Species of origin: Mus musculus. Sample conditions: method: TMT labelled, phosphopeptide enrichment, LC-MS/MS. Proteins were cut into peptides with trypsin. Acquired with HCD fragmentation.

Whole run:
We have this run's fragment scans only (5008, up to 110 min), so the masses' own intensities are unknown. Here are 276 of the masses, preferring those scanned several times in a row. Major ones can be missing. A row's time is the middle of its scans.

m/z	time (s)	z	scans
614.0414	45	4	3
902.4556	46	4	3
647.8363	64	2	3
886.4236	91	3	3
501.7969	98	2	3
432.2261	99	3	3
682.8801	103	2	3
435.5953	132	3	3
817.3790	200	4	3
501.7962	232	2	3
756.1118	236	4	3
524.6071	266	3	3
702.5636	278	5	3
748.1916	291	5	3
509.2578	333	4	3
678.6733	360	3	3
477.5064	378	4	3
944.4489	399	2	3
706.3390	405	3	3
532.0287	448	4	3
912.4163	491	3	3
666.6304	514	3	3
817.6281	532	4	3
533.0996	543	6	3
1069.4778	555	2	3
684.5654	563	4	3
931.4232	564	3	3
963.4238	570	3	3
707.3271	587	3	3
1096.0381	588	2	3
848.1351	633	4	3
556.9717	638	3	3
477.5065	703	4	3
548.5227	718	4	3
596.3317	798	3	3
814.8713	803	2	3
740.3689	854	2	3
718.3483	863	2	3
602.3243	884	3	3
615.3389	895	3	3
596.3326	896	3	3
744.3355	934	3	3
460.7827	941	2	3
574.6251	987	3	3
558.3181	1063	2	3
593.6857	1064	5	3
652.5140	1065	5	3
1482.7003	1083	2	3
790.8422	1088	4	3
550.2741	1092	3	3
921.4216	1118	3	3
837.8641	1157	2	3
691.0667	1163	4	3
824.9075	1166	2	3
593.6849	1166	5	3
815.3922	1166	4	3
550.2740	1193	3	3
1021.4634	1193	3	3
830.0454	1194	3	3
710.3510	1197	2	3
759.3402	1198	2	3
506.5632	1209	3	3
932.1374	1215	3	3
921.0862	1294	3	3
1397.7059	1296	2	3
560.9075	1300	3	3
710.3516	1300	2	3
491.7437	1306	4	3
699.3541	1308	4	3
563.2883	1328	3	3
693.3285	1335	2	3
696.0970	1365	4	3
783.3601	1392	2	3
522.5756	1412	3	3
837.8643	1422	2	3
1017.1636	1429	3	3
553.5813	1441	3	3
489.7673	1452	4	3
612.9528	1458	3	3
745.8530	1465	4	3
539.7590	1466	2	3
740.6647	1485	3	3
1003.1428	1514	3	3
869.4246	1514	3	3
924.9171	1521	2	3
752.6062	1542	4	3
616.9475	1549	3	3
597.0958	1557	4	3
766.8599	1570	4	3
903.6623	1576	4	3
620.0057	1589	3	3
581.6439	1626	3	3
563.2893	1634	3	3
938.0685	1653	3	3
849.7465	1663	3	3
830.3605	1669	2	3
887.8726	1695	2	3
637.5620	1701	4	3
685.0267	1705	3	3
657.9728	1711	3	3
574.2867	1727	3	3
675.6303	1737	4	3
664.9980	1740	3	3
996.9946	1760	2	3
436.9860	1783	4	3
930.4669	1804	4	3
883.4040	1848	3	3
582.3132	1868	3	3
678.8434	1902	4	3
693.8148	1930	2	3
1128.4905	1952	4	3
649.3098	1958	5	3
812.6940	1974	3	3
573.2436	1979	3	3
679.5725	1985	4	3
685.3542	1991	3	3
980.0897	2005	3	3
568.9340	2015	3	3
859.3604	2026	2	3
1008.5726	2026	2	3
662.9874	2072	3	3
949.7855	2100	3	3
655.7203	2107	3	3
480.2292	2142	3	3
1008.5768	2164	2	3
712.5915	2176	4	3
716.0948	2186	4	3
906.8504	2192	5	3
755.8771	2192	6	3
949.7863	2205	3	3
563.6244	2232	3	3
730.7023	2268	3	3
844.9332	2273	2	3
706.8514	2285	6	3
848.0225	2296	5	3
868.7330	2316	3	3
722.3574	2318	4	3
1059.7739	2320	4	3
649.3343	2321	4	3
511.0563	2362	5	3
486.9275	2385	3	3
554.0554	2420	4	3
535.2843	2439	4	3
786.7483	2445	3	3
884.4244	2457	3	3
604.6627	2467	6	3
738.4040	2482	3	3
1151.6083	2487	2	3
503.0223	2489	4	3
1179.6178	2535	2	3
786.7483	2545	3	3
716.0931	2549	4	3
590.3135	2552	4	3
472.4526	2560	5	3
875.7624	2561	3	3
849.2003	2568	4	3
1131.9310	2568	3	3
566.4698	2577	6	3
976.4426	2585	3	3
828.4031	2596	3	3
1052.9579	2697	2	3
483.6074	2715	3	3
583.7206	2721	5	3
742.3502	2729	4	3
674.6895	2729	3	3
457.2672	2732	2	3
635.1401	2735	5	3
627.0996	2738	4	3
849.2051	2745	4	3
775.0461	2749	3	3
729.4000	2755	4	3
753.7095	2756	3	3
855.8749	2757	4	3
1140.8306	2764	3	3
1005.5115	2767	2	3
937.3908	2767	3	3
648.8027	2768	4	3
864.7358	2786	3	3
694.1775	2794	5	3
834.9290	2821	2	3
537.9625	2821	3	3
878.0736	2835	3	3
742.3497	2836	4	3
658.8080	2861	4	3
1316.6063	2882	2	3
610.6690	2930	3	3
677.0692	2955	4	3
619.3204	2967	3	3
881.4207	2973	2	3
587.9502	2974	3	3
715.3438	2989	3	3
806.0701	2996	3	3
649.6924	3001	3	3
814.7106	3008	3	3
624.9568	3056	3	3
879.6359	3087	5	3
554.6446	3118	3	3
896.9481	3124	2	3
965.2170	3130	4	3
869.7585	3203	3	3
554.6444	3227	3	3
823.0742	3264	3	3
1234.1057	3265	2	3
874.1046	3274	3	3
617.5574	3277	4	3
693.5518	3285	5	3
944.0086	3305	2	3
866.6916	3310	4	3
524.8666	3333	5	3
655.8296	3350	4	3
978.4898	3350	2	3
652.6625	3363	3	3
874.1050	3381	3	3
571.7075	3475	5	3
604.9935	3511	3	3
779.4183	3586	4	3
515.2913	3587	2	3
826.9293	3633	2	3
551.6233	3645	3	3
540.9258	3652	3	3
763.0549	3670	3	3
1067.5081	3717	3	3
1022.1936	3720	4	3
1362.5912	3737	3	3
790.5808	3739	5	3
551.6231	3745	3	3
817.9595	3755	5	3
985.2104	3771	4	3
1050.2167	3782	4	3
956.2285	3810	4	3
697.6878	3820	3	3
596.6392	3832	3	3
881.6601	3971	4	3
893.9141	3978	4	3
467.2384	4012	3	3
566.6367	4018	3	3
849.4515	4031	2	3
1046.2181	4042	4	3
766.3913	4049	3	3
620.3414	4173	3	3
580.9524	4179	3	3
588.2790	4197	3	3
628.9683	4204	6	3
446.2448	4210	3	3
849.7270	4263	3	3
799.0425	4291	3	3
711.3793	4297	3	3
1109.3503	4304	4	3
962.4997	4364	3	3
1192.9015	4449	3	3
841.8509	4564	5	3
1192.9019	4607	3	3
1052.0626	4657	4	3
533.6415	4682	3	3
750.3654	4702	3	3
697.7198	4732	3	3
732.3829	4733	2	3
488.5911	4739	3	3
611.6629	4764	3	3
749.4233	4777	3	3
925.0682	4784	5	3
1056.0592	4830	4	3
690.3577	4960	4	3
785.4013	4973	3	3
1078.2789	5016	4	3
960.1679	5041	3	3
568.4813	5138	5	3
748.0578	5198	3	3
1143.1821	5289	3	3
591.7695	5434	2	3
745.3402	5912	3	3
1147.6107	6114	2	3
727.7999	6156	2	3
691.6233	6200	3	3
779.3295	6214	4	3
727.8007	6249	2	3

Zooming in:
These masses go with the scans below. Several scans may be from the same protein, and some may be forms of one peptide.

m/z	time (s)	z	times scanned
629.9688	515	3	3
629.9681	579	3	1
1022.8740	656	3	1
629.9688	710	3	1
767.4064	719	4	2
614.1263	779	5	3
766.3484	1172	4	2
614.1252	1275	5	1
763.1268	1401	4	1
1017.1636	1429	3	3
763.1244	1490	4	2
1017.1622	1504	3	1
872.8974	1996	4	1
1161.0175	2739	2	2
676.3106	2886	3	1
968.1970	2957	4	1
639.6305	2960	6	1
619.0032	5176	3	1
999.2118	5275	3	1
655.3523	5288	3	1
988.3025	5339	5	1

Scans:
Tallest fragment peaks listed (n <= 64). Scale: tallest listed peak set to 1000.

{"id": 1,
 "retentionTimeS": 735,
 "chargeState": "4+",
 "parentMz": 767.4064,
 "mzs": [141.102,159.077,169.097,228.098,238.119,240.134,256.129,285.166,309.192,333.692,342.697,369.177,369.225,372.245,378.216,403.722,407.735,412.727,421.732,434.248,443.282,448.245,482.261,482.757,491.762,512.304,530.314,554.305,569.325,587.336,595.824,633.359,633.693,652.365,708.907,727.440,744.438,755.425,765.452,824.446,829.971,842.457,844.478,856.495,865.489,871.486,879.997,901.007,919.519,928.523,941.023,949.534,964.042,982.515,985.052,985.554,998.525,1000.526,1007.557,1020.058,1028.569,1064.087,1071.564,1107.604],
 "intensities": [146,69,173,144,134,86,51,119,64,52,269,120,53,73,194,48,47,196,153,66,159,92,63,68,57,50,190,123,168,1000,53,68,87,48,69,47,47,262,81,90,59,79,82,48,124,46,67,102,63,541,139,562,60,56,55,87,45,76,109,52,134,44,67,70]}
Candidate: [TMT6plex]-AAASGPASASAPAAEILLT[Phospho]PAREERPPR
How sure: 0.99
Protein: Integral membrane protein 2C (Itm2c, Q91VK4)
What each peak is: 587.34 b5; 949.53 y17-H3PO4++; 755.43 b7; 530.31 b4; 169.10 internal PA; 569.33 b5-H2O; 443.28 b3; 141.10 internal PA-CO; 238.12 internal PAS-H2O; 1028.57 y19-H3PO4++; 865.49 y15-H3PO4++; 554.31 y9++; 369.18 internal PAAE; 901.01 y16-H3PO4++; 824.45 b8-H2O; 985.55 y18-H3PO4++ isotope; 240.13 internal APA; 765.45 y13-H3PO4++; 842.46 b8; 1000.53 b10; 372.25 b2; 1107.60 y9; 708.91 y12-H3PO4++; 159.08 internal AS; 1071.56 b11; 482.26 internal PAAEI; 829.97 y14-H3PO4++; 982.52 b10-H2O; 985.05 y18-H3PO4++; 369.23 y3; 595.82 y10-H3PO4++; 256.13 internal PAS; 512.30 b4-H2O; 652.37 y11-H3PO4++; 998.53 y17++; 1064.09 y20-H3PO4++

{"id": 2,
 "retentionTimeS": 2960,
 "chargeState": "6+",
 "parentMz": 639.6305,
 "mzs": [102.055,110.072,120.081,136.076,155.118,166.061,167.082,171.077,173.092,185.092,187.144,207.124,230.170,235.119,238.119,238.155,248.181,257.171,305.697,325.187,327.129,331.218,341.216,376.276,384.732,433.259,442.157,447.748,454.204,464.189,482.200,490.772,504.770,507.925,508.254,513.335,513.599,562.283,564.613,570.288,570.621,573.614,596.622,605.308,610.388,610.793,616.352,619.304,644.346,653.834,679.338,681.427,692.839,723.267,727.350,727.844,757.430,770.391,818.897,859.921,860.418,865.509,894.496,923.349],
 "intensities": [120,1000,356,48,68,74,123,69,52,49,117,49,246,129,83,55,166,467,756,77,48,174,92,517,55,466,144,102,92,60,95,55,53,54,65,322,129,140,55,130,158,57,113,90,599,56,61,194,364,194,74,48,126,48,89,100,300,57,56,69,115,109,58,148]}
Candidate: [TMT6plex]-TPSELHNDNFS[Phospho]LS[Phospho]TIAEGSHPNDDPSAPHK[TMT6plex]
How sure: 0.30
Could also be: [TMT6plex]-TPSELHNDNFS[Phospho]LSTIAEGS[Phospho]HPNDDPSAPHK[TMT6plex] (0.30); [TMT6plex]-TPSELHNDNFS[Phospho]LST[Phospho]IAEGSHPNDDPSAPHK[TMT6plex] (0.30)
The fragments leave the site open.
Protein: Isoform 2 of Chondroitin sulfate proteoglycan 5 (Cspg5, Q71M36-2)
What each peak is for the first candidate: 110.07 H immonium; 305.70 y3++; 610.39 y3; 376.28 y1; 257.17 y2++; 433.26 y6++; 644.35 b4; 120.08 F immonium; 513.34 y2; 757.43 b5; 230.17 whole tag; 619.30 b9++; 653.83 y10++; 331.22 b1; 442.16 internal PNDD; 562.28 b8++; 235.12 internal HP; 692.84 b10++; 167.08 internal PS-H2O; 102.06 E immonium; 596.62 y15+++; 865.51 y6; 447.75 b6++; 727.84 b11-H3PO4++ isotope; 341.22 y4++; 605.31 y9++; 727.35 b11-H3PO4++; 616.35 a4; 464.19 internal HPND; 894.50 b6; 610.79 b9-NH3++; 490.77 y7++; 384.73 y5++; 504.77 b7++; 207.12 internal HP-CO; 185.09 internal PS; 327.13 internal PND; 681.43 y4

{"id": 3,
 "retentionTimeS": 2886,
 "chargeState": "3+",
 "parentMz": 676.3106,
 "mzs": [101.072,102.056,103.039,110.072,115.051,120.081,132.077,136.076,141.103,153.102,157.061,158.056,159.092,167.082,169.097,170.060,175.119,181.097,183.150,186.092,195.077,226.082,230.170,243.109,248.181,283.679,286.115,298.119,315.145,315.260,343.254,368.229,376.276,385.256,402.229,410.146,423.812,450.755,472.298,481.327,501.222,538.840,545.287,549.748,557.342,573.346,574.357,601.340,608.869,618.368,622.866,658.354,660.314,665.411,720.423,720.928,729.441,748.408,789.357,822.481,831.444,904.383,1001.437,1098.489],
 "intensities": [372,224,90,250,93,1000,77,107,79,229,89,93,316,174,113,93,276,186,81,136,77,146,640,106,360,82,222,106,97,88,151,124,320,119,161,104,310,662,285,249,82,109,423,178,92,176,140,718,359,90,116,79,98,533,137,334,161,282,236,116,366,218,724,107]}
Candidate: [TMT6plex]-IEEFT[Phospho]PPDEDC[Carbamidomethyl]PLR
How sure: 0.99
Protein: ATP-dependent DNA helicase Q5 (Recql5, Q8VID5)
What each peak is: 120.08 F immonium; 1001.44 y8; 601.34 b3; 230.17 whole tag; 545.29 y4; 831.44 b5-H3PO4; 472.30 b2; 748.41 b4; 175.12 y1; 789.36 y6; 102.06 E immonium; 904.38 y7; 549.75 y9++; 573.35 a3; 343.25 b1; 368.23 y3-NH3; 385.26 y3; 1098.49 y9; 660.31 y5; 315.26 a1; 501.22 y8++

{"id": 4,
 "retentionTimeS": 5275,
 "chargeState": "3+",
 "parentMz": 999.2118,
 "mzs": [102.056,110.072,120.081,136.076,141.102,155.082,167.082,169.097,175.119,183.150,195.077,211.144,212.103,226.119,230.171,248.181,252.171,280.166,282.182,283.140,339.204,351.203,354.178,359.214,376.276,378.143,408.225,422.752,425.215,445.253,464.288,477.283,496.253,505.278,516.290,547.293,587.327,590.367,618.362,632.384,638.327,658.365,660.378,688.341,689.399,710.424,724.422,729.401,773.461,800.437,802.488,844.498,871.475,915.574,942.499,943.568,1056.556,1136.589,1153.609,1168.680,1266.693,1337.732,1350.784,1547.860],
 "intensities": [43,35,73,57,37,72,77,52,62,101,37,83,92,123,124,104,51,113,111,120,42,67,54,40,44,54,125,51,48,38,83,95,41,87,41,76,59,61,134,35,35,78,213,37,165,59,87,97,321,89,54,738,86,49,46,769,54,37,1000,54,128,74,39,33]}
Candidate: [TMT6plex]-ETSLLAVPGALS[Phospho]PLAIPNAAAAAAAAAAGR
How sure: 0.99
Protein: Polypyrimidine tract-binding protein 2 (Ptbp2, Q91Z31)
What each peak is: 1153.61 y14; 943.57 b7; 844.50 b6; 773.46 b5; 660.38 b4; 1266.69 y15; 230.17 whole tag; 226.12 internal PGA; 283.14 internal PNA; 282.18 internal PLA; 183.15 internal PL-CO; 729.40 y9; 212.10 internal PN; 800.44 y10; 871.48 y11; 211.14 internal PL; 658.37 y8; 547.29 b3; 1337.73 y16; 155.08 internal PG; 175.12 y1; 587.33 y7; 378.14 internal LS[Phospho]P; 1168.68 b10; 354.18 internal PNAA; 1056.56 y13; 915.57 a7; 425.22 internal PNAAA; 102.06 E immonium; 339.20 internal PGAL; 516.29 y6; 496.25 internal PNAAAA; 359.21 b1; 1350.78 b12-H3PO4; 445.25 y5; 1136.59 y14-NH3; 632.38 a4; 1547.86 y18

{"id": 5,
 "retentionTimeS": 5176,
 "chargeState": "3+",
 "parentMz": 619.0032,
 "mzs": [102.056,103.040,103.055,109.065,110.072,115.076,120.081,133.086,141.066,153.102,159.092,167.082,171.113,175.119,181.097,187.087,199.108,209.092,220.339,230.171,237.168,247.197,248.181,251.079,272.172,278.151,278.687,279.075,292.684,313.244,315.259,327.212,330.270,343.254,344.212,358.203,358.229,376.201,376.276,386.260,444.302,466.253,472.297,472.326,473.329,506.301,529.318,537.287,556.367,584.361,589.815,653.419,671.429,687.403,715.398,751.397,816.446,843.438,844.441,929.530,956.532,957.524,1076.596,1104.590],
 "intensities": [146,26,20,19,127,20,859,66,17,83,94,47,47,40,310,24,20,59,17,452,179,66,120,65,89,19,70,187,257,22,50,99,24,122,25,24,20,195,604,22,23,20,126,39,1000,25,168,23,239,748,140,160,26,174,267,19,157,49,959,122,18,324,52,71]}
Candidate: [TMT6plex]-LEGWELFPT[Phospho]PK[TMT6plex]
How sure: 0.99
Protein: NADH dehydrogenase [ubiquinone] 1 alpha subcomplex subunit 11 (Ndufa11, Q9D8B4)
What each peak is: 473.33 y2; 844.44 b5; 120.08 F immonium; 376.28 y1; 230.17 whole tag; 957.52 b6; 715.40 b4; 556.37 y3-H3PO4; 376.20 y4++; 279.08 internal PT[Phospho]; 237.17 y2++; 687.40 a4; 529.32 b3; 653.42 y4-H3PO4; 816.45 a5; 102.06 E immonium; 472.30 b2; 343.25 b1; 929.53 a6; 327.21 y4-H3PO4++; 159.09 W immonium; 1104.59 b7; 278.69 y3-H3PO4++; 251.08 internal PT[Phospho]-CO; 1076.60 a7; 315.26 a1; 444.30 a2; 751.40 y4

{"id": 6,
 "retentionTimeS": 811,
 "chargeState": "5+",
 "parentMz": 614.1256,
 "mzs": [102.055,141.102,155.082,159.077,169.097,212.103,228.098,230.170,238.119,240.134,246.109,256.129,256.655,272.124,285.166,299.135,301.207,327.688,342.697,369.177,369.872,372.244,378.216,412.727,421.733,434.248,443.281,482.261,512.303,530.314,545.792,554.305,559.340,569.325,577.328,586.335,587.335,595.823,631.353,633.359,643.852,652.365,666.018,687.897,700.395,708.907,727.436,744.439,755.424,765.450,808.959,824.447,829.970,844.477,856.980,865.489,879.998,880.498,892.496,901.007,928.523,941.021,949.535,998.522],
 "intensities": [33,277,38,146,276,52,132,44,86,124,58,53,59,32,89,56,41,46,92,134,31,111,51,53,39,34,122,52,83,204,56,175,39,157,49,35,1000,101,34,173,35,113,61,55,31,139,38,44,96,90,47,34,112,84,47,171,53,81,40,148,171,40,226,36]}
The same neutral mass as scan 1, in a different charge state. Shared peaks include that scan's b2, b3, b4, b5, b7, y9++ and y17++.
Candidate: [TMT6plex]-AAASGPASASAPAAEILLT[Phospho]PAREERPPR
How sure: 0.99
Protein: Integral membrane protein 2C (Itm2c, Q91VK4)
What each peak is: 587.34 b5; 141.10 internal PA-CO; 169.10 internal PA; 949.54 y17-H3PO4++; 530.31 b4; 554.31 y9++; 865.49 y15-H3PO4++; 569.33 b5-H2O; 901.01 y16-H3PO4++; 159.08 internal AS; 708.91 y12-H3PO4++; 369.18 internal PAAE; 228.10 internal SAS-H2O; 240.13 internal APA; 443.28 b3; 652.37 y11-H3PO4++; 829.97 y14-H3PO4++; 372.24 b2; 595.82 y10-H3PO4++; 755.42 b7; 765.45 y13-H3PO4++; 238.12 internal PAS-H2O; 512.30 b4-H2O; 666.02 y17+++; 246.11 internal SAS; 545.79 y9-NH3++; 256.13 internal PAS; 482.26 internal PAAEI; 327.69 y5++; 230.17 whole tag; 301.21 b1; 559.34 a5; 155.08 internal GP; 998.52 y17++; 824.45 b8-H2O; 102.06 E immonium; 272.12 internal AAE; 369.87 y9+++

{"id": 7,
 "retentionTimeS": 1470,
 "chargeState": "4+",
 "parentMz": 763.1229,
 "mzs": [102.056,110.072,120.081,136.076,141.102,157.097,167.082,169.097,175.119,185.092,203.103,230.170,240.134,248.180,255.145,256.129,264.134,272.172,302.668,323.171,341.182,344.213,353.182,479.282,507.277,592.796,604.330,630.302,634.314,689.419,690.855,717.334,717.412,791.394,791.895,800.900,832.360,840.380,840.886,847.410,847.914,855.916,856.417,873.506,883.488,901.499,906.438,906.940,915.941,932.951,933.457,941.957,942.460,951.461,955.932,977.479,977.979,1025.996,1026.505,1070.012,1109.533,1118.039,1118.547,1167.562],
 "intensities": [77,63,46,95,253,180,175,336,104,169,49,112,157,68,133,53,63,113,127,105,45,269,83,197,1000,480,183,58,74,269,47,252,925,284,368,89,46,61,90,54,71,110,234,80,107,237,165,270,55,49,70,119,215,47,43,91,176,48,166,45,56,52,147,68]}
Candidate: [TMT6plex]-NYPLPSPAATEGGSLT[Phospho]PVRDSPC[Carbamidomethyl]TPR
How sure: 0.99
Protein: Regulatory-associated protein of mTOR (Rptor, Q8K4Q0)
What each peak is: 507.28 b2; 717.41 b4; 592.80 y10++; 791.90 y15-H3PO4++ isotope; 169.10 internal PA; 791.39 y15-H3PO4++; 906.94 y17-H3PO4++ isotope; 689.42 a4; 344.21 b1; 141.10 internal PA-CO; 717.33 y6; 901.50 b6; 942.46 y18-H3PO4++ isotope; 479.28 a2; 604.33 b3; 157.10 internal PS-CO; 977.98 y19-H3PO4++ isotope; 167.08 internal PS-H2O; 185.09 internal PS; 906.44 y17-H3PO4++; 240.13 internal PAA; 255.15 y2-NH3; 941.96 y18-H3PO4++; 272.17 y2; 230.17 whole tag; 855.92 y16-H3PO4++; 883.49 b6-H2O; 175.12 y1; 136.08 Y immonium; 977.48 y19-H3PO4++; 840.89 y15++ isotope; 353.18 internal PSPA; 873.51 a6; 102.06 E immonium; 634.31 y11-H3PO4++; 1167.56 y10-NH3; 840.38 y15++; 630.30 y5; 256.13 internal SPA; 1118.04 y22-H3PO4++; 1026.00 y20-H3PO4++; 690.86 y12-H3PO4++; 832.36 y7; 341.18 internal PAAT

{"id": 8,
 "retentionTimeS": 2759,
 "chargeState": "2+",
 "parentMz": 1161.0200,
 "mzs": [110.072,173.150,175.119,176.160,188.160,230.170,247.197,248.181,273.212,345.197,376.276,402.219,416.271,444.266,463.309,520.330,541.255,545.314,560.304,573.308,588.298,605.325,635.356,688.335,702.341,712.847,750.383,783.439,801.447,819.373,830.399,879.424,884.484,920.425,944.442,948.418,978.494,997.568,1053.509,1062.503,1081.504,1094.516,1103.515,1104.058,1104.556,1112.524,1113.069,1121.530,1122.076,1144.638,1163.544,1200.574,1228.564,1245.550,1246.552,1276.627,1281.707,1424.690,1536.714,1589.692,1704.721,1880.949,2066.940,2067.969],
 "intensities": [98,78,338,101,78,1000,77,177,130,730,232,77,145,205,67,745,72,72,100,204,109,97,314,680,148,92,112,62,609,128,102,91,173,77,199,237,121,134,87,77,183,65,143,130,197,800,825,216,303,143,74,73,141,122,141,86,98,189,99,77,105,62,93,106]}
Candidate: [TMT6plex]-DVEDMELS[Phospho]DVEDDGSK[TMT6plex]
How sure: 0.99
Protein: Regulation of nuclear pre-mRNA domain-containing protein 2 (Rprd2, Q6NXI6)
What each peak is: 230.17 whole tag; 520.33 y3; 345.20 b1; 688.34 b4; 635.36 y4; 948.42 b6; 376.28 y1; 444.27 b2; 573.31 b3; 416.27 a2; 1246.55 b9-H3PO4 isotope; 819.37 b5; 1245.55 b9-H3PO4; 978.49 y7; 750.38 y5; 879.42 y6; 920.43 a6; 545.31 a3; 463.31 y2

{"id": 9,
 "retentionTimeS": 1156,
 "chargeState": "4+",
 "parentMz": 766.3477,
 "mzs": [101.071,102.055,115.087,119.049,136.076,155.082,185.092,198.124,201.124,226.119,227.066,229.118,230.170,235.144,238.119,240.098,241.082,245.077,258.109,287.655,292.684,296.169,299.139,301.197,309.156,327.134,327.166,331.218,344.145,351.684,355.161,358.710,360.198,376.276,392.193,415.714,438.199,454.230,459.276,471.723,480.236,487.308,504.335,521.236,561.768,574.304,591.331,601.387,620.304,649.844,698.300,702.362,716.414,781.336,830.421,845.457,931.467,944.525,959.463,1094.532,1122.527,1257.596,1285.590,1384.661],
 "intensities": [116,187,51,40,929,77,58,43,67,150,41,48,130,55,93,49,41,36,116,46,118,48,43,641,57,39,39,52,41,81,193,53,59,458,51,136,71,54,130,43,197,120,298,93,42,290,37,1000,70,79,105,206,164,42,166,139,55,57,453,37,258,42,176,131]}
Candidate: no confident match

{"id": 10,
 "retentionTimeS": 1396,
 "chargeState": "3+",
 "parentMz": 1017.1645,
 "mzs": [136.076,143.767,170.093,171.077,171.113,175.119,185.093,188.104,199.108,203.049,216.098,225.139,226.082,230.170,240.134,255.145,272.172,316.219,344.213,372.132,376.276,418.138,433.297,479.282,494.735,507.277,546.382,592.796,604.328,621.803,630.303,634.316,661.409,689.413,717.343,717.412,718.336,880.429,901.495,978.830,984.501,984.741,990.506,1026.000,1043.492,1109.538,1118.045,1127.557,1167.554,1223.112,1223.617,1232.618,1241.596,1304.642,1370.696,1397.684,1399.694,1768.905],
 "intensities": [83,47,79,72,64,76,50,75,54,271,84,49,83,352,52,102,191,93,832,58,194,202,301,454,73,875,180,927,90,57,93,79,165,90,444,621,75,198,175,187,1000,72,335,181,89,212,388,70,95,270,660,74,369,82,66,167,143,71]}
Same neutral mass as scan 7, in a different charge state. Recurring here: scan 7's b3, b4, b6, y1, y2, y5, y6 and y10++.
Candidate: [TMT6plex]-NYPLPSPAATEGGSLT[Phospho]PVRDSPC[Carbamidomethyl]TPR
How sure: 0.85
Could also be: [TMT6plex]-NYPLPSPAATEGGS[Phospho]LTPVRDSPC[Carbamidomethyl]TPR (0.05); [TMT6plex]-NYPLPSPAAT[Phospho]EGGSLTPVRDSPC[Carbamidomethyl]TPR (0.05)
The fragments leave the site open.
Protein: Regulatory-associated protein of mTOR (Rptor, Q8K4Q0)
What each peak is for the first candidate: 984.50 parent-H3PO4+++; 592.80 y10++; 507.28 b2; 344.21 b1; 1223.62 y24-H3PO4++ isotope; 717.41 b4; 479.28 a2; 717.34 y6; 1118.05 y22-H3PO4++; 230.17 whole tag; 1223.11 y24-H3PO4++; 272.17 y2; 1026.00 y20-H3PO4++; 901.50 b6; 255.15 y2-NH3; 1167.55 y10-NH3; 630.30 y5; 316.22 a1; 604.33 b3; 136.08 Y immonium; 1304.64 y25-H3PO4++; 634.32 y11-H3PO4++; 175.12 y1; 494.74 y8++; 171.11 internal TP-CO; 199.11 internal TP; 240.13 internal PAA; 185.09 internal PS

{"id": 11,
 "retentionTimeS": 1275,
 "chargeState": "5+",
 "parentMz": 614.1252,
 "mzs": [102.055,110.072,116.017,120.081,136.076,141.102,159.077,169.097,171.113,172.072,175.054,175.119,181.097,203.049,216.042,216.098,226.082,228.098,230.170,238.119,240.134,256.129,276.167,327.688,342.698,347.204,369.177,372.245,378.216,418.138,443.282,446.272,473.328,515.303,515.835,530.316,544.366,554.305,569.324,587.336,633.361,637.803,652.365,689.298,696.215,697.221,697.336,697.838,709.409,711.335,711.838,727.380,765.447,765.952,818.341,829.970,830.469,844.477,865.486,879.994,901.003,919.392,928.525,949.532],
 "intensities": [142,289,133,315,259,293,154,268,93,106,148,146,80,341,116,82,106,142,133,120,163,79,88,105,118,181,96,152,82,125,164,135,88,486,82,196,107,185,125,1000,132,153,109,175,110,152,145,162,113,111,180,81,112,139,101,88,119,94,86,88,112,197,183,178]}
The same precursor as scan 6, but 8 min later. Shared peaks include that scan's b2, b3, b4, b5, y5++ and y9++.
Candidate: [TMT6plex]-AAASGPASASAPAAEILLT[Phospho]PAREERPPR
How sure: 0.90
Protein: Integral membrane protein 2C (Itm2c, Q91VK4)
What each peak is: 587.34 b5; 530.32 b4; 554.31 y9++; 949.53 y17-H3PO4++; 443.28 b3; 240.13 internal APA; 372.25 b2; 175.12 y1; 102.06 E immonium; 765.95 y13-H3PO4++ isotope; 230.17 whole tag; 569.32 b5-H2O; 238.12 internal PAS-H2O; 830.47 y14-H3PO4++ isotope; 901.00 y16-H3PO4++; 765.45 y13-H3PO4++; 652.37 y11-H3PO4++; 327.69 y5++; 369.18 internal PAAE; 829.97 y14-H3PO4++; 865.49 y15-H3PO4++; 216.10 internal ASG; 256.13 internal PAS

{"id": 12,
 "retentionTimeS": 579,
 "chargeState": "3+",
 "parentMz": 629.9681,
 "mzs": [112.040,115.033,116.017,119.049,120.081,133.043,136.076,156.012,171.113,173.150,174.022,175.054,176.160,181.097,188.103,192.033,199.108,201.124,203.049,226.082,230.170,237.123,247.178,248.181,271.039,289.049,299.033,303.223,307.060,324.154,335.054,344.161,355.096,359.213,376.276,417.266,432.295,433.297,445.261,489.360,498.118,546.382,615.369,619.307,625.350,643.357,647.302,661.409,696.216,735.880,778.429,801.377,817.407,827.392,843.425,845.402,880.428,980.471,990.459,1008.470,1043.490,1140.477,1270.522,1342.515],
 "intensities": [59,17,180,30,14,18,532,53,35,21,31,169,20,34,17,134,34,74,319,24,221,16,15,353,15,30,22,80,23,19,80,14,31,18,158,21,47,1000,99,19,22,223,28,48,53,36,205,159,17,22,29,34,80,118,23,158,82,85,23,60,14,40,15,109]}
Candidate: [TMT6plex]-GRSSLY[Phospho]SS[Phospho]DIGK[TMT6plex]
How sure: 0.30
Could also be: [TMT6plex]-GRSSLY[Phospho]S[Phospho]SDIGK[TMT6plex] (0.25); [TMT6plex]-GRSS[Phospho]LY[Phospho]SSDIGK[TMT6plex] (0.15); [TMT6plex]-GRS[Phospho]SLY[Phospho]SSDIGK[TMT6plex] (0.10)
The fragments leave the site open.
Protein: 2-oxoadipate dehydrogenase complex component E1 (Dhtkd1, A2ATU0), if the peptide is right
What each peak is for the first candidate: 433.30 y2; 136.08 Y immonium; 546.38 y3; 230.17 whole tag; 661.41 y4; 376.28 y1

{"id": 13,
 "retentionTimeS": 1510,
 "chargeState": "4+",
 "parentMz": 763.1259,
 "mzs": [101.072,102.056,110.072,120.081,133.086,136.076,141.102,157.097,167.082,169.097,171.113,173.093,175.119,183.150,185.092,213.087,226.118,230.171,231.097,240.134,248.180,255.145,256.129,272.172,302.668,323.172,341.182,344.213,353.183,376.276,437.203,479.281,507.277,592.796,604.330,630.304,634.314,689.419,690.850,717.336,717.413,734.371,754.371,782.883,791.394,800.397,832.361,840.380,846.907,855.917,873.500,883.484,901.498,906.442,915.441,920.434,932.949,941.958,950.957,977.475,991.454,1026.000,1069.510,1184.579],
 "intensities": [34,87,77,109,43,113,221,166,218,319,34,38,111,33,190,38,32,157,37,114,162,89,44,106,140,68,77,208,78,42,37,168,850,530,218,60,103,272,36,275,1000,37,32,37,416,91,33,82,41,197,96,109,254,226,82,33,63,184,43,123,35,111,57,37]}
Same neutral mass as scan 10, at another charge, but 2 min later. The peaks in common include that scan's b3, b4, b6, y1, y2, y5, y6 and y10++.
Candidate: [TMT6plex]-NYPLPSPAATEGGSLT[Phospho]PVRDSPC[Carbamidomethyl]TPR
How sure: 0.98
Protein: Regulatory-associated protein of mTOR (Rptor, Q8K4Q0)
What each peak is: 717.41 b4; 507.28 b2; 592.80 y10++; 791.39 y15-H3PO4++; 169.10 internal PA; 717.34 y6; 689.42 a4; 901.50 b6; 906.44 y17-H3PO4++; 141.10 internal PA-CO; 604.33 b3; 167.08 internal PS-H2O; 344.21 b1; 855.92 y16-H3PO4++; 185.09 internal PS; 941.96 y18-H3PO4++; 479.28 a2; 157.10 internal PS-CO; 230.17 whole tag; 977.48 y19-H3PO4++; 240.13 internal PAA; 136.08 Y immonium; 1026.00 y20-H3PO4++; 175.12 y1; 883.48 b6-H2O; 272.17 y2; 634.31 y11-H3PO4++; 873.50 a6; 255.15 y2-NH3; 102.06 E immonium; 840.38 y15++; 353.18 internal PSPA; 341.18 internal PAAT; 630.30 y5; 256.13 internal SPA; 213.09 internal TE-H2O; 173.09 internal AT; 231.10 internal TE; 734.37 y13-H3PO4++; 1184.58 y10; 690.85 y12-H3PO4++; 832.36 y7

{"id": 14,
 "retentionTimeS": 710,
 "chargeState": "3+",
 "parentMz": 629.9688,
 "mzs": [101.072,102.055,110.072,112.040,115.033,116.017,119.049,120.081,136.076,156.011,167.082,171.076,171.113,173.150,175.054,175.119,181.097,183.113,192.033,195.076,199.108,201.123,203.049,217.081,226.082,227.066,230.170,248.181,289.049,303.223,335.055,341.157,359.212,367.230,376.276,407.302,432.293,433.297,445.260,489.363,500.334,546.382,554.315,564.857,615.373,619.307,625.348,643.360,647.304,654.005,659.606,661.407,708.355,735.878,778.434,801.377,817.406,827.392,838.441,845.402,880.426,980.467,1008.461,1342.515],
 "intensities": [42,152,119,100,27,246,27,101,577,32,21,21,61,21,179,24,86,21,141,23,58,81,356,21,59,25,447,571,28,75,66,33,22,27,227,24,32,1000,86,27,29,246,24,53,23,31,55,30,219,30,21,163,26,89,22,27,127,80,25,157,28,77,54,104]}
Candidate: [TMT6plex]-GRSSLY[Phospho]SS[Phospho]DIGK[TMT6plex]
How sure: 0.35
Could also be: [TMT6plex]-GRSSLY[Phospho]S[Phospho]SDIGK[TMT6plex] (0.25); [TMT6plex]-GRSS[Phospho]LY[Phospho]SSDIGK[TMT6plex] (0.10)
The fragments leave the site open.
Protein: 2-oxoadipate dehydrogenase complex component E1 (Dhtkd1, A2ATU0), if the peptide is right
What each peak is for the first candidate: 433.30 y2; 136.08 Y immonium; 230.17 whole tag; 546.38 y3; 376.28 y1; 661.41 y4

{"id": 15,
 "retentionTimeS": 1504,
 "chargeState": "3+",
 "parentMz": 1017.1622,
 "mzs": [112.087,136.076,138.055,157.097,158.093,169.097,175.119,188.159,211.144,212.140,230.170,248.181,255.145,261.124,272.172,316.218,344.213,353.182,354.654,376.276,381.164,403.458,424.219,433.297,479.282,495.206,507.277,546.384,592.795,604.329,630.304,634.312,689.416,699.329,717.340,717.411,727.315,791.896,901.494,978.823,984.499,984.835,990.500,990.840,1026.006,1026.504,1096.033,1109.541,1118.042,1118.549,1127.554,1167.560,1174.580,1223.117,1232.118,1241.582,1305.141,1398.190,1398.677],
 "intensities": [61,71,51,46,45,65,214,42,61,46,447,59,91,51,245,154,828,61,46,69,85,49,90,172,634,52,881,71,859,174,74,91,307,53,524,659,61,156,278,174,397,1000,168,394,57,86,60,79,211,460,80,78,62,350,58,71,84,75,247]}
The same neutral mass as scan 7, at another charge. Shared peaks include that scan's b3, b4, b6, y1, y2, y5, y6 and y10++.
Candidate: [TMT6plex]-NYPLPSPAATEGGSLT[Phospho]PVRDSPC[Carbamidomethyl]TPR
How sure: 0.75
Could also be: [TMT6plex]-NYPLPSPAAT[Phospho]EGGSLTPVRDSPC[Carbamidomethyl]TPR (0.05); [TMT6plex]-NYPLPSPAATEGGS[Phospho]LTPVRDSPC[Carbamidomethyl]TPR (0.05)
The fragments leave the site open.
Protein: Regulatory-associated protein of mTOR (Rptor, Q8K4Q0)
What each peak is for the first candidate: 984.84 parent-H3PO4+++ isotope; 507.28 b2; 592.80 y10++; 344.21 b1; 717.41 b4; 479.28 a2; 717.34 y6; 1118.55 y22-H3PO4++ isotope; 230.17 whole tag; 984.50 parent-H3PO4+++; 1223.12 y24-H3PO4++; 689.42 a4; 901.49 b6; 272.17 y2; 175.12 y1; 1118.04 y22-H3PO4++; 604.33 b3; 316.22 a1; 634.31 y11-H3PO4++; 255.15 y2-NH3; 424.22 internal PSPAA; 1026.50 y20-H3PO4++ isotope; 1167.56 y10-NH3; 630.30 y5; 136.08 Y immonium; 169.10 internal PA; 1174.58 y23-H3PO4++; 211.14 internal PL; 112.09 R-NH3 immonium; 353.18 internal PSPA; 1026.01 y20-H3PO4++; 699.33 y6-H2O; 261.12 internal YP; 158.09 y1-NH3

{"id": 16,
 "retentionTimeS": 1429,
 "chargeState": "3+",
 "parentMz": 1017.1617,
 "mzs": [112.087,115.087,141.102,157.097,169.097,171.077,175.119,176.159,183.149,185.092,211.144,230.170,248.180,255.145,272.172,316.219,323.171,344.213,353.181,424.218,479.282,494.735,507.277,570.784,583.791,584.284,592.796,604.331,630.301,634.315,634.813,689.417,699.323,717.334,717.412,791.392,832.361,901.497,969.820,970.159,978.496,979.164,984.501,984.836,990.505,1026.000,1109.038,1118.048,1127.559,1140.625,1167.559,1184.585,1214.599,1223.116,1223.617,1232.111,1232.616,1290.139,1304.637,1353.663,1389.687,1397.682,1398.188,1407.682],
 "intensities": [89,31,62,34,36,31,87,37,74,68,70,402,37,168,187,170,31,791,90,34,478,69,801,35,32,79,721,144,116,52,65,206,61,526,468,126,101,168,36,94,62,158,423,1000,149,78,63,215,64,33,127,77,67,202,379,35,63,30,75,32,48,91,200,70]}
The same neutral mass as scan 7, in a different charge state. The peaks in common include scan 7's b4, b6, y1, y2, y5, y6, y7 and y10++.
Candidate: [TMT6plex]-NYPLPSPAATEGGSLT[Phospho]PVRDSPC[Carbamidomethyl]TPR
How sure: 0.95
Protein: Regulatory-associated protein of mTOR (Rptor, Q8K4Q0)
What each peak is: 984.84 parent-H3PO4+++ isotope; 507.28 b2; 344.21 b1; 592.80 y10++; 717.33 y6; 479.28 a2; 717.41 b4; 984.50 parent-H3PO4+++; 230.17 whole tag; 1223.62 y24-H3PO4++ isotope; 1118.05 y22-H3PO4++; 689.42 a4; 1223.12 y24-H3PO4++; 272.17 y2; 316.22 a1; 255.15 y2-NH3; 901.50 b6; 604.33 b3; 1167.56 y10-NH3; 791.39 y15-H3PO4++; 630.30 y5; 832.36 y7; 353.18 internal PSPA; 112.09 R-NH3 immonium; 175.12 y1; 584.28 y10-NH3++; 1026.00 y20-H3PO4++; 1184.59 y10; 1304.64 y25-H3PO4++; 183.15 internal PL-CO; 211.14 internal PL; 494.74 y8++; 185.09 internal PS; 634.81 y11-H3PO4++ isotope; 141.10 internal PA-CO; 699.32 y6-H2O; 634.32 y11-H3PO4++; 169.10 internal PA; 157.10 internal PS-CO; 424.22 internal PSPAA; 1140.63 b9; 583.79 y10-H2O++; 1290.14 b23-H3PO4++

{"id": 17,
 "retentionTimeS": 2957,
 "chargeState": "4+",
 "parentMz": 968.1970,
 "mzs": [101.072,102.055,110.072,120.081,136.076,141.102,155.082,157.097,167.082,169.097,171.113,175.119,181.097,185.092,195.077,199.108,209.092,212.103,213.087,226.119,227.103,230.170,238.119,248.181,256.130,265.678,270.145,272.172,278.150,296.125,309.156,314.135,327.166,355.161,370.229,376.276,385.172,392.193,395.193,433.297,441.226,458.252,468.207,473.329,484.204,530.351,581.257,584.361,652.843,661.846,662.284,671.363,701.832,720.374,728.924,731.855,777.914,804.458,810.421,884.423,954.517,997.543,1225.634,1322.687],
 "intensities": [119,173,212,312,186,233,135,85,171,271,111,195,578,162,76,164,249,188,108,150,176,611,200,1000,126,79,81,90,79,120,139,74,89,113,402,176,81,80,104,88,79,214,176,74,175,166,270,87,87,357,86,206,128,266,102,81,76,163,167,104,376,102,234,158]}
Candidate: [TMT6plex]-GT[Phospho]PVHTPK[TMT6plex]ES[Phospho]PAGT[Phospho]PNPT[Phospho]PPSSPSVGGVPWR
How sure: 0.45
Could also be: [TMT6plex]-GT[Phospho]PVHT[Phospho]PK[TMT6plex]ESPAGT[Phospho]PNPT[Phospho]PPSSPSVGGVPWR (0.20); [TMT6plex]-GT[Phospho]PVHT[Phospho]PK[TMT6plex]ES[Phospho]PAGT[Phospho]PNPTPPSSPSVGGVPWR (0.10); [TMT6plex]-GTPVHT[Phospho]PK[TMT6plex]ES[Phospho]PAGT[Phospho]PNPT[Phospho]PPSSPSVGGVPWR (0.05)
The fragments leave the site open.
Protein: Serine/threonine-protein kinase BRSK2 (Brsk2, Q69Z98), if the peptide is right
What each peak is for the first candidate: 230.17 whole tag; 370.23 b2-H3PO4; 954.52 y9; 661.85 y13++; 1225.63 y12; 458.25 y3; 110.07 H immonium; 671.36 y6; 175.12 y1; 468.21 b2; 102.06 E immonium; 804.46 b6-H3PO4; 1322.69 y13; 226.12 internal PAG; 309.16 internal PNP; 884.42 b6-H2O; 584.36 internal PK[TMT6plex]E; 652.84 y13-H2O++; 392.19 b5-H2O++; 441.23 y3-NH3; 777.91 b10-H3PO4++

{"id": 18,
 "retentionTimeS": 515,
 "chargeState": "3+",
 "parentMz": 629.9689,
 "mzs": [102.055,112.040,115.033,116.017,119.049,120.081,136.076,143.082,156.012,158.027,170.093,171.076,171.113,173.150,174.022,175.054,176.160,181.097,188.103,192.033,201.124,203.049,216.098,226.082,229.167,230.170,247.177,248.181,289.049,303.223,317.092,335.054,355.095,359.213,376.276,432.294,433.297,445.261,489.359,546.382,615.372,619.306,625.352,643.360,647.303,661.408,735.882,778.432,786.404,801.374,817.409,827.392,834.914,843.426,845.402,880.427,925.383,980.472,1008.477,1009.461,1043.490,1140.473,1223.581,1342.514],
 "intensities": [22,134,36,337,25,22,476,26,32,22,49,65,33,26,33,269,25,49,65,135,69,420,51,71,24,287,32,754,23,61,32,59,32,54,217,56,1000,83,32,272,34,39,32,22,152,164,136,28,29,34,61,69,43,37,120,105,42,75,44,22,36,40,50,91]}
Candidate: [TMT6plex]-GRSSLY[Phospho]SS[Phospho]DIGK[TMT6plex]
How sure: 0.30
Could also be: [TMT6plex]-GRSSLY[Phospho]S[Phospho]SDIGK[TMT6plex] (0.25); [TMT6plex]-GRSS[Phospho]LY[Phospho]SSDIGK[TMT6plex] (0.15); [TMT6plex]-GRS[Phospho]SLY[Phospho]SSDIGK[TMT6plex] (0.05)
The fragments leave the site open.
Protein: 2-oxoadipate dehydrogenase complex component E1 (Dhtkd1, A2ATU0), if the peptide is right
What each peak is for the first candidate: 433.30 y2; 136.08 Y immonium; 230.17 whole tag; 546.38 y3; 376.28 y1; 661.41 y4

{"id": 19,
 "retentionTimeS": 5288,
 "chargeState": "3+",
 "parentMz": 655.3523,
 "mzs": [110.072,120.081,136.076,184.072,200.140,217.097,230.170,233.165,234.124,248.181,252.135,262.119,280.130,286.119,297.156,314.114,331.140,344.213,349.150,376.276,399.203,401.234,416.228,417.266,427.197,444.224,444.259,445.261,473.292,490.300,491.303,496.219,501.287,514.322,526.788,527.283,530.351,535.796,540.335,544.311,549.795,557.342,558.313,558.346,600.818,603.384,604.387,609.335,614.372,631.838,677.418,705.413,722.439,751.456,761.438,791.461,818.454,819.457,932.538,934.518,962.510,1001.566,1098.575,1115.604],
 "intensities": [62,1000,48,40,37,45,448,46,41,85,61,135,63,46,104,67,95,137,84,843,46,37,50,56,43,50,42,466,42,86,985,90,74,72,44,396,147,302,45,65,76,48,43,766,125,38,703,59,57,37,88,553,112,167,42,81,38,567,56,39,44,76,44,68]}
Candidate: [TMT6plex]-NTLFNLS[Phospho]NFLDK[TMT6plex]
How sure: 0.99
Protein: Clathrin coat assembly protein AP180 (Snap91, Q61548) (or a close relative)
What each peak is: 120.08 F immonium; 491.30 y2; 376.28 y1; 558.35 b3; 604.39 y3; 819.46 b5; 705.41 b4; 445.26 b2; 230.17 whole tag; 751.46 y4; 530.35 a3; 344.21 b1; 262.12 internal FN; 677.42 a4; 791.46 a5; 1001.57 b7-H3PO4; 1115.60 b8-H3PO4; 932.54 b6; 417.27 a2; 540.34 b3-H2O; 473.29 y2-H2O; 234.12 internal FN-CO; 934.52 y6-H3PO4

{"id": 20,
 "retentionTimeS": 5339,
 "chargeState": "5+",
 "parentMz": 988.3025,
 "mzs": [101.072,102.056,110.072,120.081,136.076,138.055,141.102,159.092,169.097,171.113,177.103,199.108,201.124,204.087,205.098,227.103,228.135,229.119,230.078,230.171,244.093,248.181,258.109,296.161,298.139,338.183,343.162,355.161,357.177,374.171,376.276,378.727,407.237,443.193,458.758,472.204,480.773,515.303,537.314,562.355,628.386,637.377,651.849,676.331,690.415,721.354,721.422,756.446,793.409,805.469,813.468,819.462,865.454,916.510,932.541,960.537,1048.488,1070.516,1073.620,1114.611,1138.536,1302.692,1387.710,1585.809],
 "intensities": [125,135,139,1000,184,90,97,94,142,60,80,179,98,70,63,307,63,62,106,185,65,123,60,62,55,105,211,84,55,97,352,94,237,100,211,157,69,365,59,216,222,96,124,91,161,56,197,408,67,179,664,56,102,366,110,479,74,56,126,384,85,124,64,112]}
Candidate: [TMT6plex]-GLDLQGFLNDLENAPEFSIFVLHAC[Carbamidomethyl]AHNPTGTDPTPEQWK[TMT6plex]
How sure: 0.90
Protein: Aspartate aminotransferase, cytoplasmic (Got1, P05201)
What each peak is: 120.08 F immonium; 813.47 b6; 960.54 b7; 756.45 b5; 1114.61 y7; 916.51 y5; 515.30 b3; 376.28 y1; 227.10 internal PE; 628.39 b4; 562.36 y2; 458.76 y5++; 343.16 internal LND; 230.17 whole tag; 199.11 internal PT; 690.42 y3; 472.20 internal NDLE; 169.10 internal AP; 110.07 H immonium; 102.06 E immonium; 1073.62 b8; 101.07 Q immonium; 1302.69 b10; 1585.81 y12; 932.54 a7; 230.08 internal ND; 201.12 internal SI; 374.17 internal PEF; 141.10 internal AP-CO; 159.09 W immonium; 1138.54 y18++; 355.16 internal PEQ; 177.10 internal GF-CO; 793.41 y12++; 244.09 internal EN; 1387.71 y10; 228.14 internal LN; 205.10 internal GF; 296.16 internal PTP; 229.12 internal LD; 171.11 internal PT-CO; 258.11 internal EQ; 721.35 internal PEFSIF; 819.46 y4; 357.18 internal DLQ; 298.14 internal APE

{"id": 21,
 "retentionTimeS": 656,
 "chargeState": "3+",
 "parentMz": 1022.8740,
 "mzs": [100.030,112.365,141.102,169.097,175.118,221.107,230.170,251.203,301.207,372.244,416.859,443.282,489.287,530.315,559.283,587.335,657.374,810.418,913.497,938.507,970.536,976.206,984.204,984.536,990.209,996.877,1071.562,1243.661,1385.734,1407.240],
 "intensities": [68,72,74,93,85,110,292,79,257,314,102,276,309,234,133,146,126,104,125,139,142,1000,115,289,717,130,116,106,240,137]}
Same neutral mass as scan 1, in a different charge state. The peaks in common include scan 1's b2, b3, b4, b5 and b11.
Candidate: [TMT6plex]-AAASGPASASAPAAEILLT[Phospho]PAREERPPR
How sure: 0.85
Protein: Integral membrane protein 2C (Itm2c, Q91VK4)
What each peak is: 990.21 parent-H3PO4+++; 372.24 b2; 230.17 whole tag; 443.28 b3; 301.21 b1; 530.32 b4; 587.34 b5; 913.50 b9; 1071.56 b11; 175.12 y1

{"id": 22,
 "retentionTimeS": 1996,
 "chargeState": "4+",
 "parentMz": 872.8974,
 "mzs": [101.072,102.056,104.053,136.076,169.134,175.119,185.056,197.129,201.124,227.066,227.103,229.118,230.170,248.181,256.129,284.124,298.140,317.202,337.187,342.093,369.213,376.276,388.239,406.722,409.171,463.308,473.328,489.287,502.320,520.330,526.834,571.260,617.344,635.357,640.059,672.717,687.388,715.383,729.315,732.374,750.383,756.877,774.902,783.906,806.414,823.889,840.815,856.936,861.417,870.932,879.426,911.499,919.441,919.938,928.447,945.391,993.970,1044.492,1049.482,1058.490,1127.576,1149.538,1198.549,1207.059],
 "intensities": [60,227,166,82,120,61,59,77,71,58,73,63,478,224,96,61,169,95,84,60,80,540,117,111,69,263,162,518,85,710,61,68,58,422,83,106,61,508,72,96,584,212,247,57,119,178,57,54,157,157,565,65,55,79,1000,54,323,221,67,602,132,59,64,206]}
Compared with scan 8, the neutral mass is about 1167.54 Da heavier. The peaks in common include scan 8's y1, y2, y3, y4, y5 and y6.
Candidate: [TMT6plex]-SATPEPVTDNRDVEDMELS[Phospho]DVEDDGSK[TMT6plex]
How sure: 0.99
Protein: Regulation of nuclear pre-mRNA domain-containing protein 2 (Rprd2, Q6NXI6)
What each peak is: 928.45 b15++; 520.33 y3; 1058.49 b17++; 750.38 y5; 879.43 y6; 376.28 y1; 489.29 b3; 715.38 b5; 230.17 whole tag; 635.36 y4; 993.97 b16++; 463.31 y2; 102.06 E immonium; 756.88 b12++; 1207.06 b20-H3PO4++; 104.05 M immonium; 861.42 y6-H2O; 870.93 b14++; 1127.58 b9; 169.13 internal PV-CO; 806.41 b13++; 388.24 b2; 732.37 y5-H2O; 317.20 b1; 502.32 y3-H2O; 919.94 b15-NH3++; 197.13 internal PV; 227.10 internal PE; 201.12 internal VT; 1049.48 b17-H2O++; 911.50 b7; 229.12 internal VE; 687.39 a5; 1149.54 b19-H3PO4++; 617.34 y4-H2O; 919.44 b15-H2O++

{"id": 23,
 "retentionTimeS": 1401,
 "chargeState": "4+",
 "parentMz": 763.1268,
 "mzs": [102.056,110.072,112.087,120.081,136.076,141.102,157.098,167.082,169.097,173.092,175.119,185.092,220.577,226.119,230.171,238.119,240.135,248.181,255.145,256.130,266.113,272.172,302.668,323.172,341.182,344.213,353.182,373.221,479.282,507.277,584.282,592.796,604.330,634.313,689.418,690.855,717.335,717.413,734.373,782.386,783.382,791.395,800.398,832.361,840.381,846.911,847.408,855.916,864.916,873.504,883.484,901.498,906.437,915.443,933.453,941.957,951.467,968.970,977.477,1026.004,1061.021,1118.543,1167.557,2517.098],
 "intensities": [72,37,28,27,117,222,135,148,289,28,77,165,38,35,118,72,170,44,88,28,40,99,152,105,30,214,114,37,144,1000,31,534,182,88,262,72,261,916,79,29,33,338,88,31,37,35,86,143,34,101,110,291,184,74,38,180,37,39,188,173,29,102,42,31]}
Same precursor as scan 13, but 2 min earlier. Shared peaks include scan 13's b4, b6, y1, y2, y6, y7, y10++ and y15++.
Candidate: [TMT6plex]-NYPLPSPAATEGGSLT[Phospho]PVRDSPC[Carbamidomethyl]TPR
How sure: 0.99
Protein: Regulatory-associated protein of mTOR (Rptor, Q8K4Q0)
What each peak is: 507.28 b2; 717.41 b4; 592.80 y10++; 791.40 y15-H3PO4++; 901.50 b6; 169.10 internal PA; 689.42 a4; 717.34 y6; 141.10 internal PA-CO; 344.21 b1; 977.48 y19-H3PO4++; 906.44 y17-H3PO4++; 604.33 b3; 941.96 y18-H3PO4++; 1026.00 y20-H3PO4++; 240.14 internal PAA; 185.09 internal PS; 167.08 internal PS-H2O; 479.28 a2; 855.92 y16-H3PO4++; 157.10 internal PS-CO; 230.17 whole tag; 136.08 Y immonium; 353.18 internal PSPA; 883.48 b6-H2O; 873.50 a6; 272.17 y2; 255.15 y2-NH3; 634.31 y11-H3PO4++; 734.37 y13-H3PO4++; 175.12 y1; 102.06 E immonium; 690.86 y12-H3PO4++; 238.12 internal SPA-H2O; 1167.56 y10-NH3; 373.22 y3; 840.38 y15++; 832.36 y7; 584.28 y10-NH3++; 341.18 internal PAAT; 112.09 R-NH3 immonium; 256.13 internal SPA; 173.09 internal AT

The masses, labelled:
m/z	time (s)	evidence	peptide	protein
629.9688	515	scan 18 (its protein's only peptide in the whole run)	[TMT6plex]-GRSSLY[Phospho]SS[Phospho]DIGK[TMT6plex] (only a guess)	Dhtkd1, if the peptide is right (rests on one peptide)
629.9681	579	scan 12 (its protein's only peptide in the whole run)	[TMT6plex]-GRSSLY[Phospho]SS[Phospho]DIGK[TMT6plex] (only a guess)	Dhtkd1, if the peptide is right (rests on one peptide)
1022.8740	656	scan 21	[TMT6plex]-AAASGPASASAPAAEILLT[Phospho]PAREERPPR	Itm2c
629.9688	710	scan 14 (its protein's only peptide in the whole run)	[TMT6plex]-GRSSLY[Phospho]SS[Phospho]DIGK[TMT6plex] (only a guess)	Dhtkd1, if the peptide is right (rests on one peptide)
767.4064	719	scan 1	[TMT6plex]-AAASGPASASAPAAEILLT[Phospho]PAREERPPR	Itm2c
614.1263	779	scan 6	[TMT6plex]-AAASGPASASAPAAEILLT[Phospho]PAREERPPR	Itm2c
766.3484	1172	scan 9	unassigned	-
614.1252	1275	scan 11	[TMT6plex]-AAASGPASASAPAAEILLT[Phospho]PAREERPPR	Itm2c
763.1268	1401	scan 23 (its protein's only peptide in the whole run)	[TMT6plex]-NYPLPSPAATEGGSLT[Phospho]PVRDSPC[Carbamidomethyl]TPR	Rptor (rests on one peptide)
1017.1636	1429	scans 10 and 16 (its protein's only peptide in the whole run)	[TMT6plex]-NYPLPSPAATEGGSLT[Phospho]PVRDSPC[Carbamidomethyl]TPR	Rptor (rests on one peptide)
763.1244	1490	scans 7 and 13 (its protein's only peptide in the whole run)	[TMT6plex]-NYPLPSPAATEGGSLT[Phospho]PVRDSPC[Carbamidomethyl]TPR	Rptor (rests on one peptide)
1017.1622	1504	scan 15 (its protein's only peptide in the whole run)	[TMT6plex]-NYPLPSPAATEGGSLT[Phospho]PVRDSPC[Carbamidomethyl]TPR (site uncertain)	Rptor (rests on one peptide)
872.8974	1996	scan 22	[TMT6plex]-SATPEPVTDNRDVEDMELS[Phospho]DVEDDGSK[TMT6plex]	Rprd2
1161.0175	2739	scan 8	[TMT6plex]-DVEDMELS[Phospho]DVEDDGSK[TMT6plex]	Rprd2
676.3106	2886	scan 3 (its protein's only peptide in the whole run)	[TMT6plex]-IEEFT[Phospho]PPDEDC[Carbamidomethyl]PLR	Recql5 (rests on one peptide)
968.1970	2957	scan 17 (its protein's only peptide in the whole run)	[TMT6plex]-GT[Phospho]PVHTPK[TMT6plex]ES[Phospho]PAGT[Phospho]PNPT[Phospho]PPSSPSVGGVPWR (only a guess)	Brsk2, if the peptide is right (rests on one peptide)
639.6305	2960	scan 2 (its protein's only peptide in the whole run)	[TMT6plex]-TPSELHNDNFS[Phospho]LS[Phospho]TIAEGSHPNDDPSAPHK[TMT6plex] (site uncertain)	Cspg5 (rests on one peptide)
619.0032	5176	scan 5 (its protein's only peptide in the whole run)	[TMT6plex]-LEGWELFPT[Phospho]PK[TMT6plex]	Ndufa11 (rests on one peptide)
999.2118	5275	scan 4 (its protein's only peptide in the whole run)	[TMT6plex]-ETSLLAVPGALS[Phospho]PLAIPNAAAAAAAAAAGR	Ptbp2 (rests on one peptide)
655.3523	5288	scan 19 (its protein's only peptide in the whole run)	[TMT6plex]-NTLFNLS[Phospho]NFLDK[TMT6plex]	Snap91 (or a close relative) (rests on one peptide)
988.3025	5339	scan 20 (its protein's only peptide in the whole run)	[TMT6plex]-GLDLQGFLNDLENAPEFSIFVLHAC[Carbamidomethyl]AHNPTGTDPTPEQWK[TMT6plex]	Got1 (rests on one peptide)

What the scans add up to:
- Scans 8 and 22: 2 peptides of Regulation of nuclear pre-mRNA domain-containing protein 2 (Rprd2, Q6NXI6). These scans cover residues 374-400 of its 1469 residues.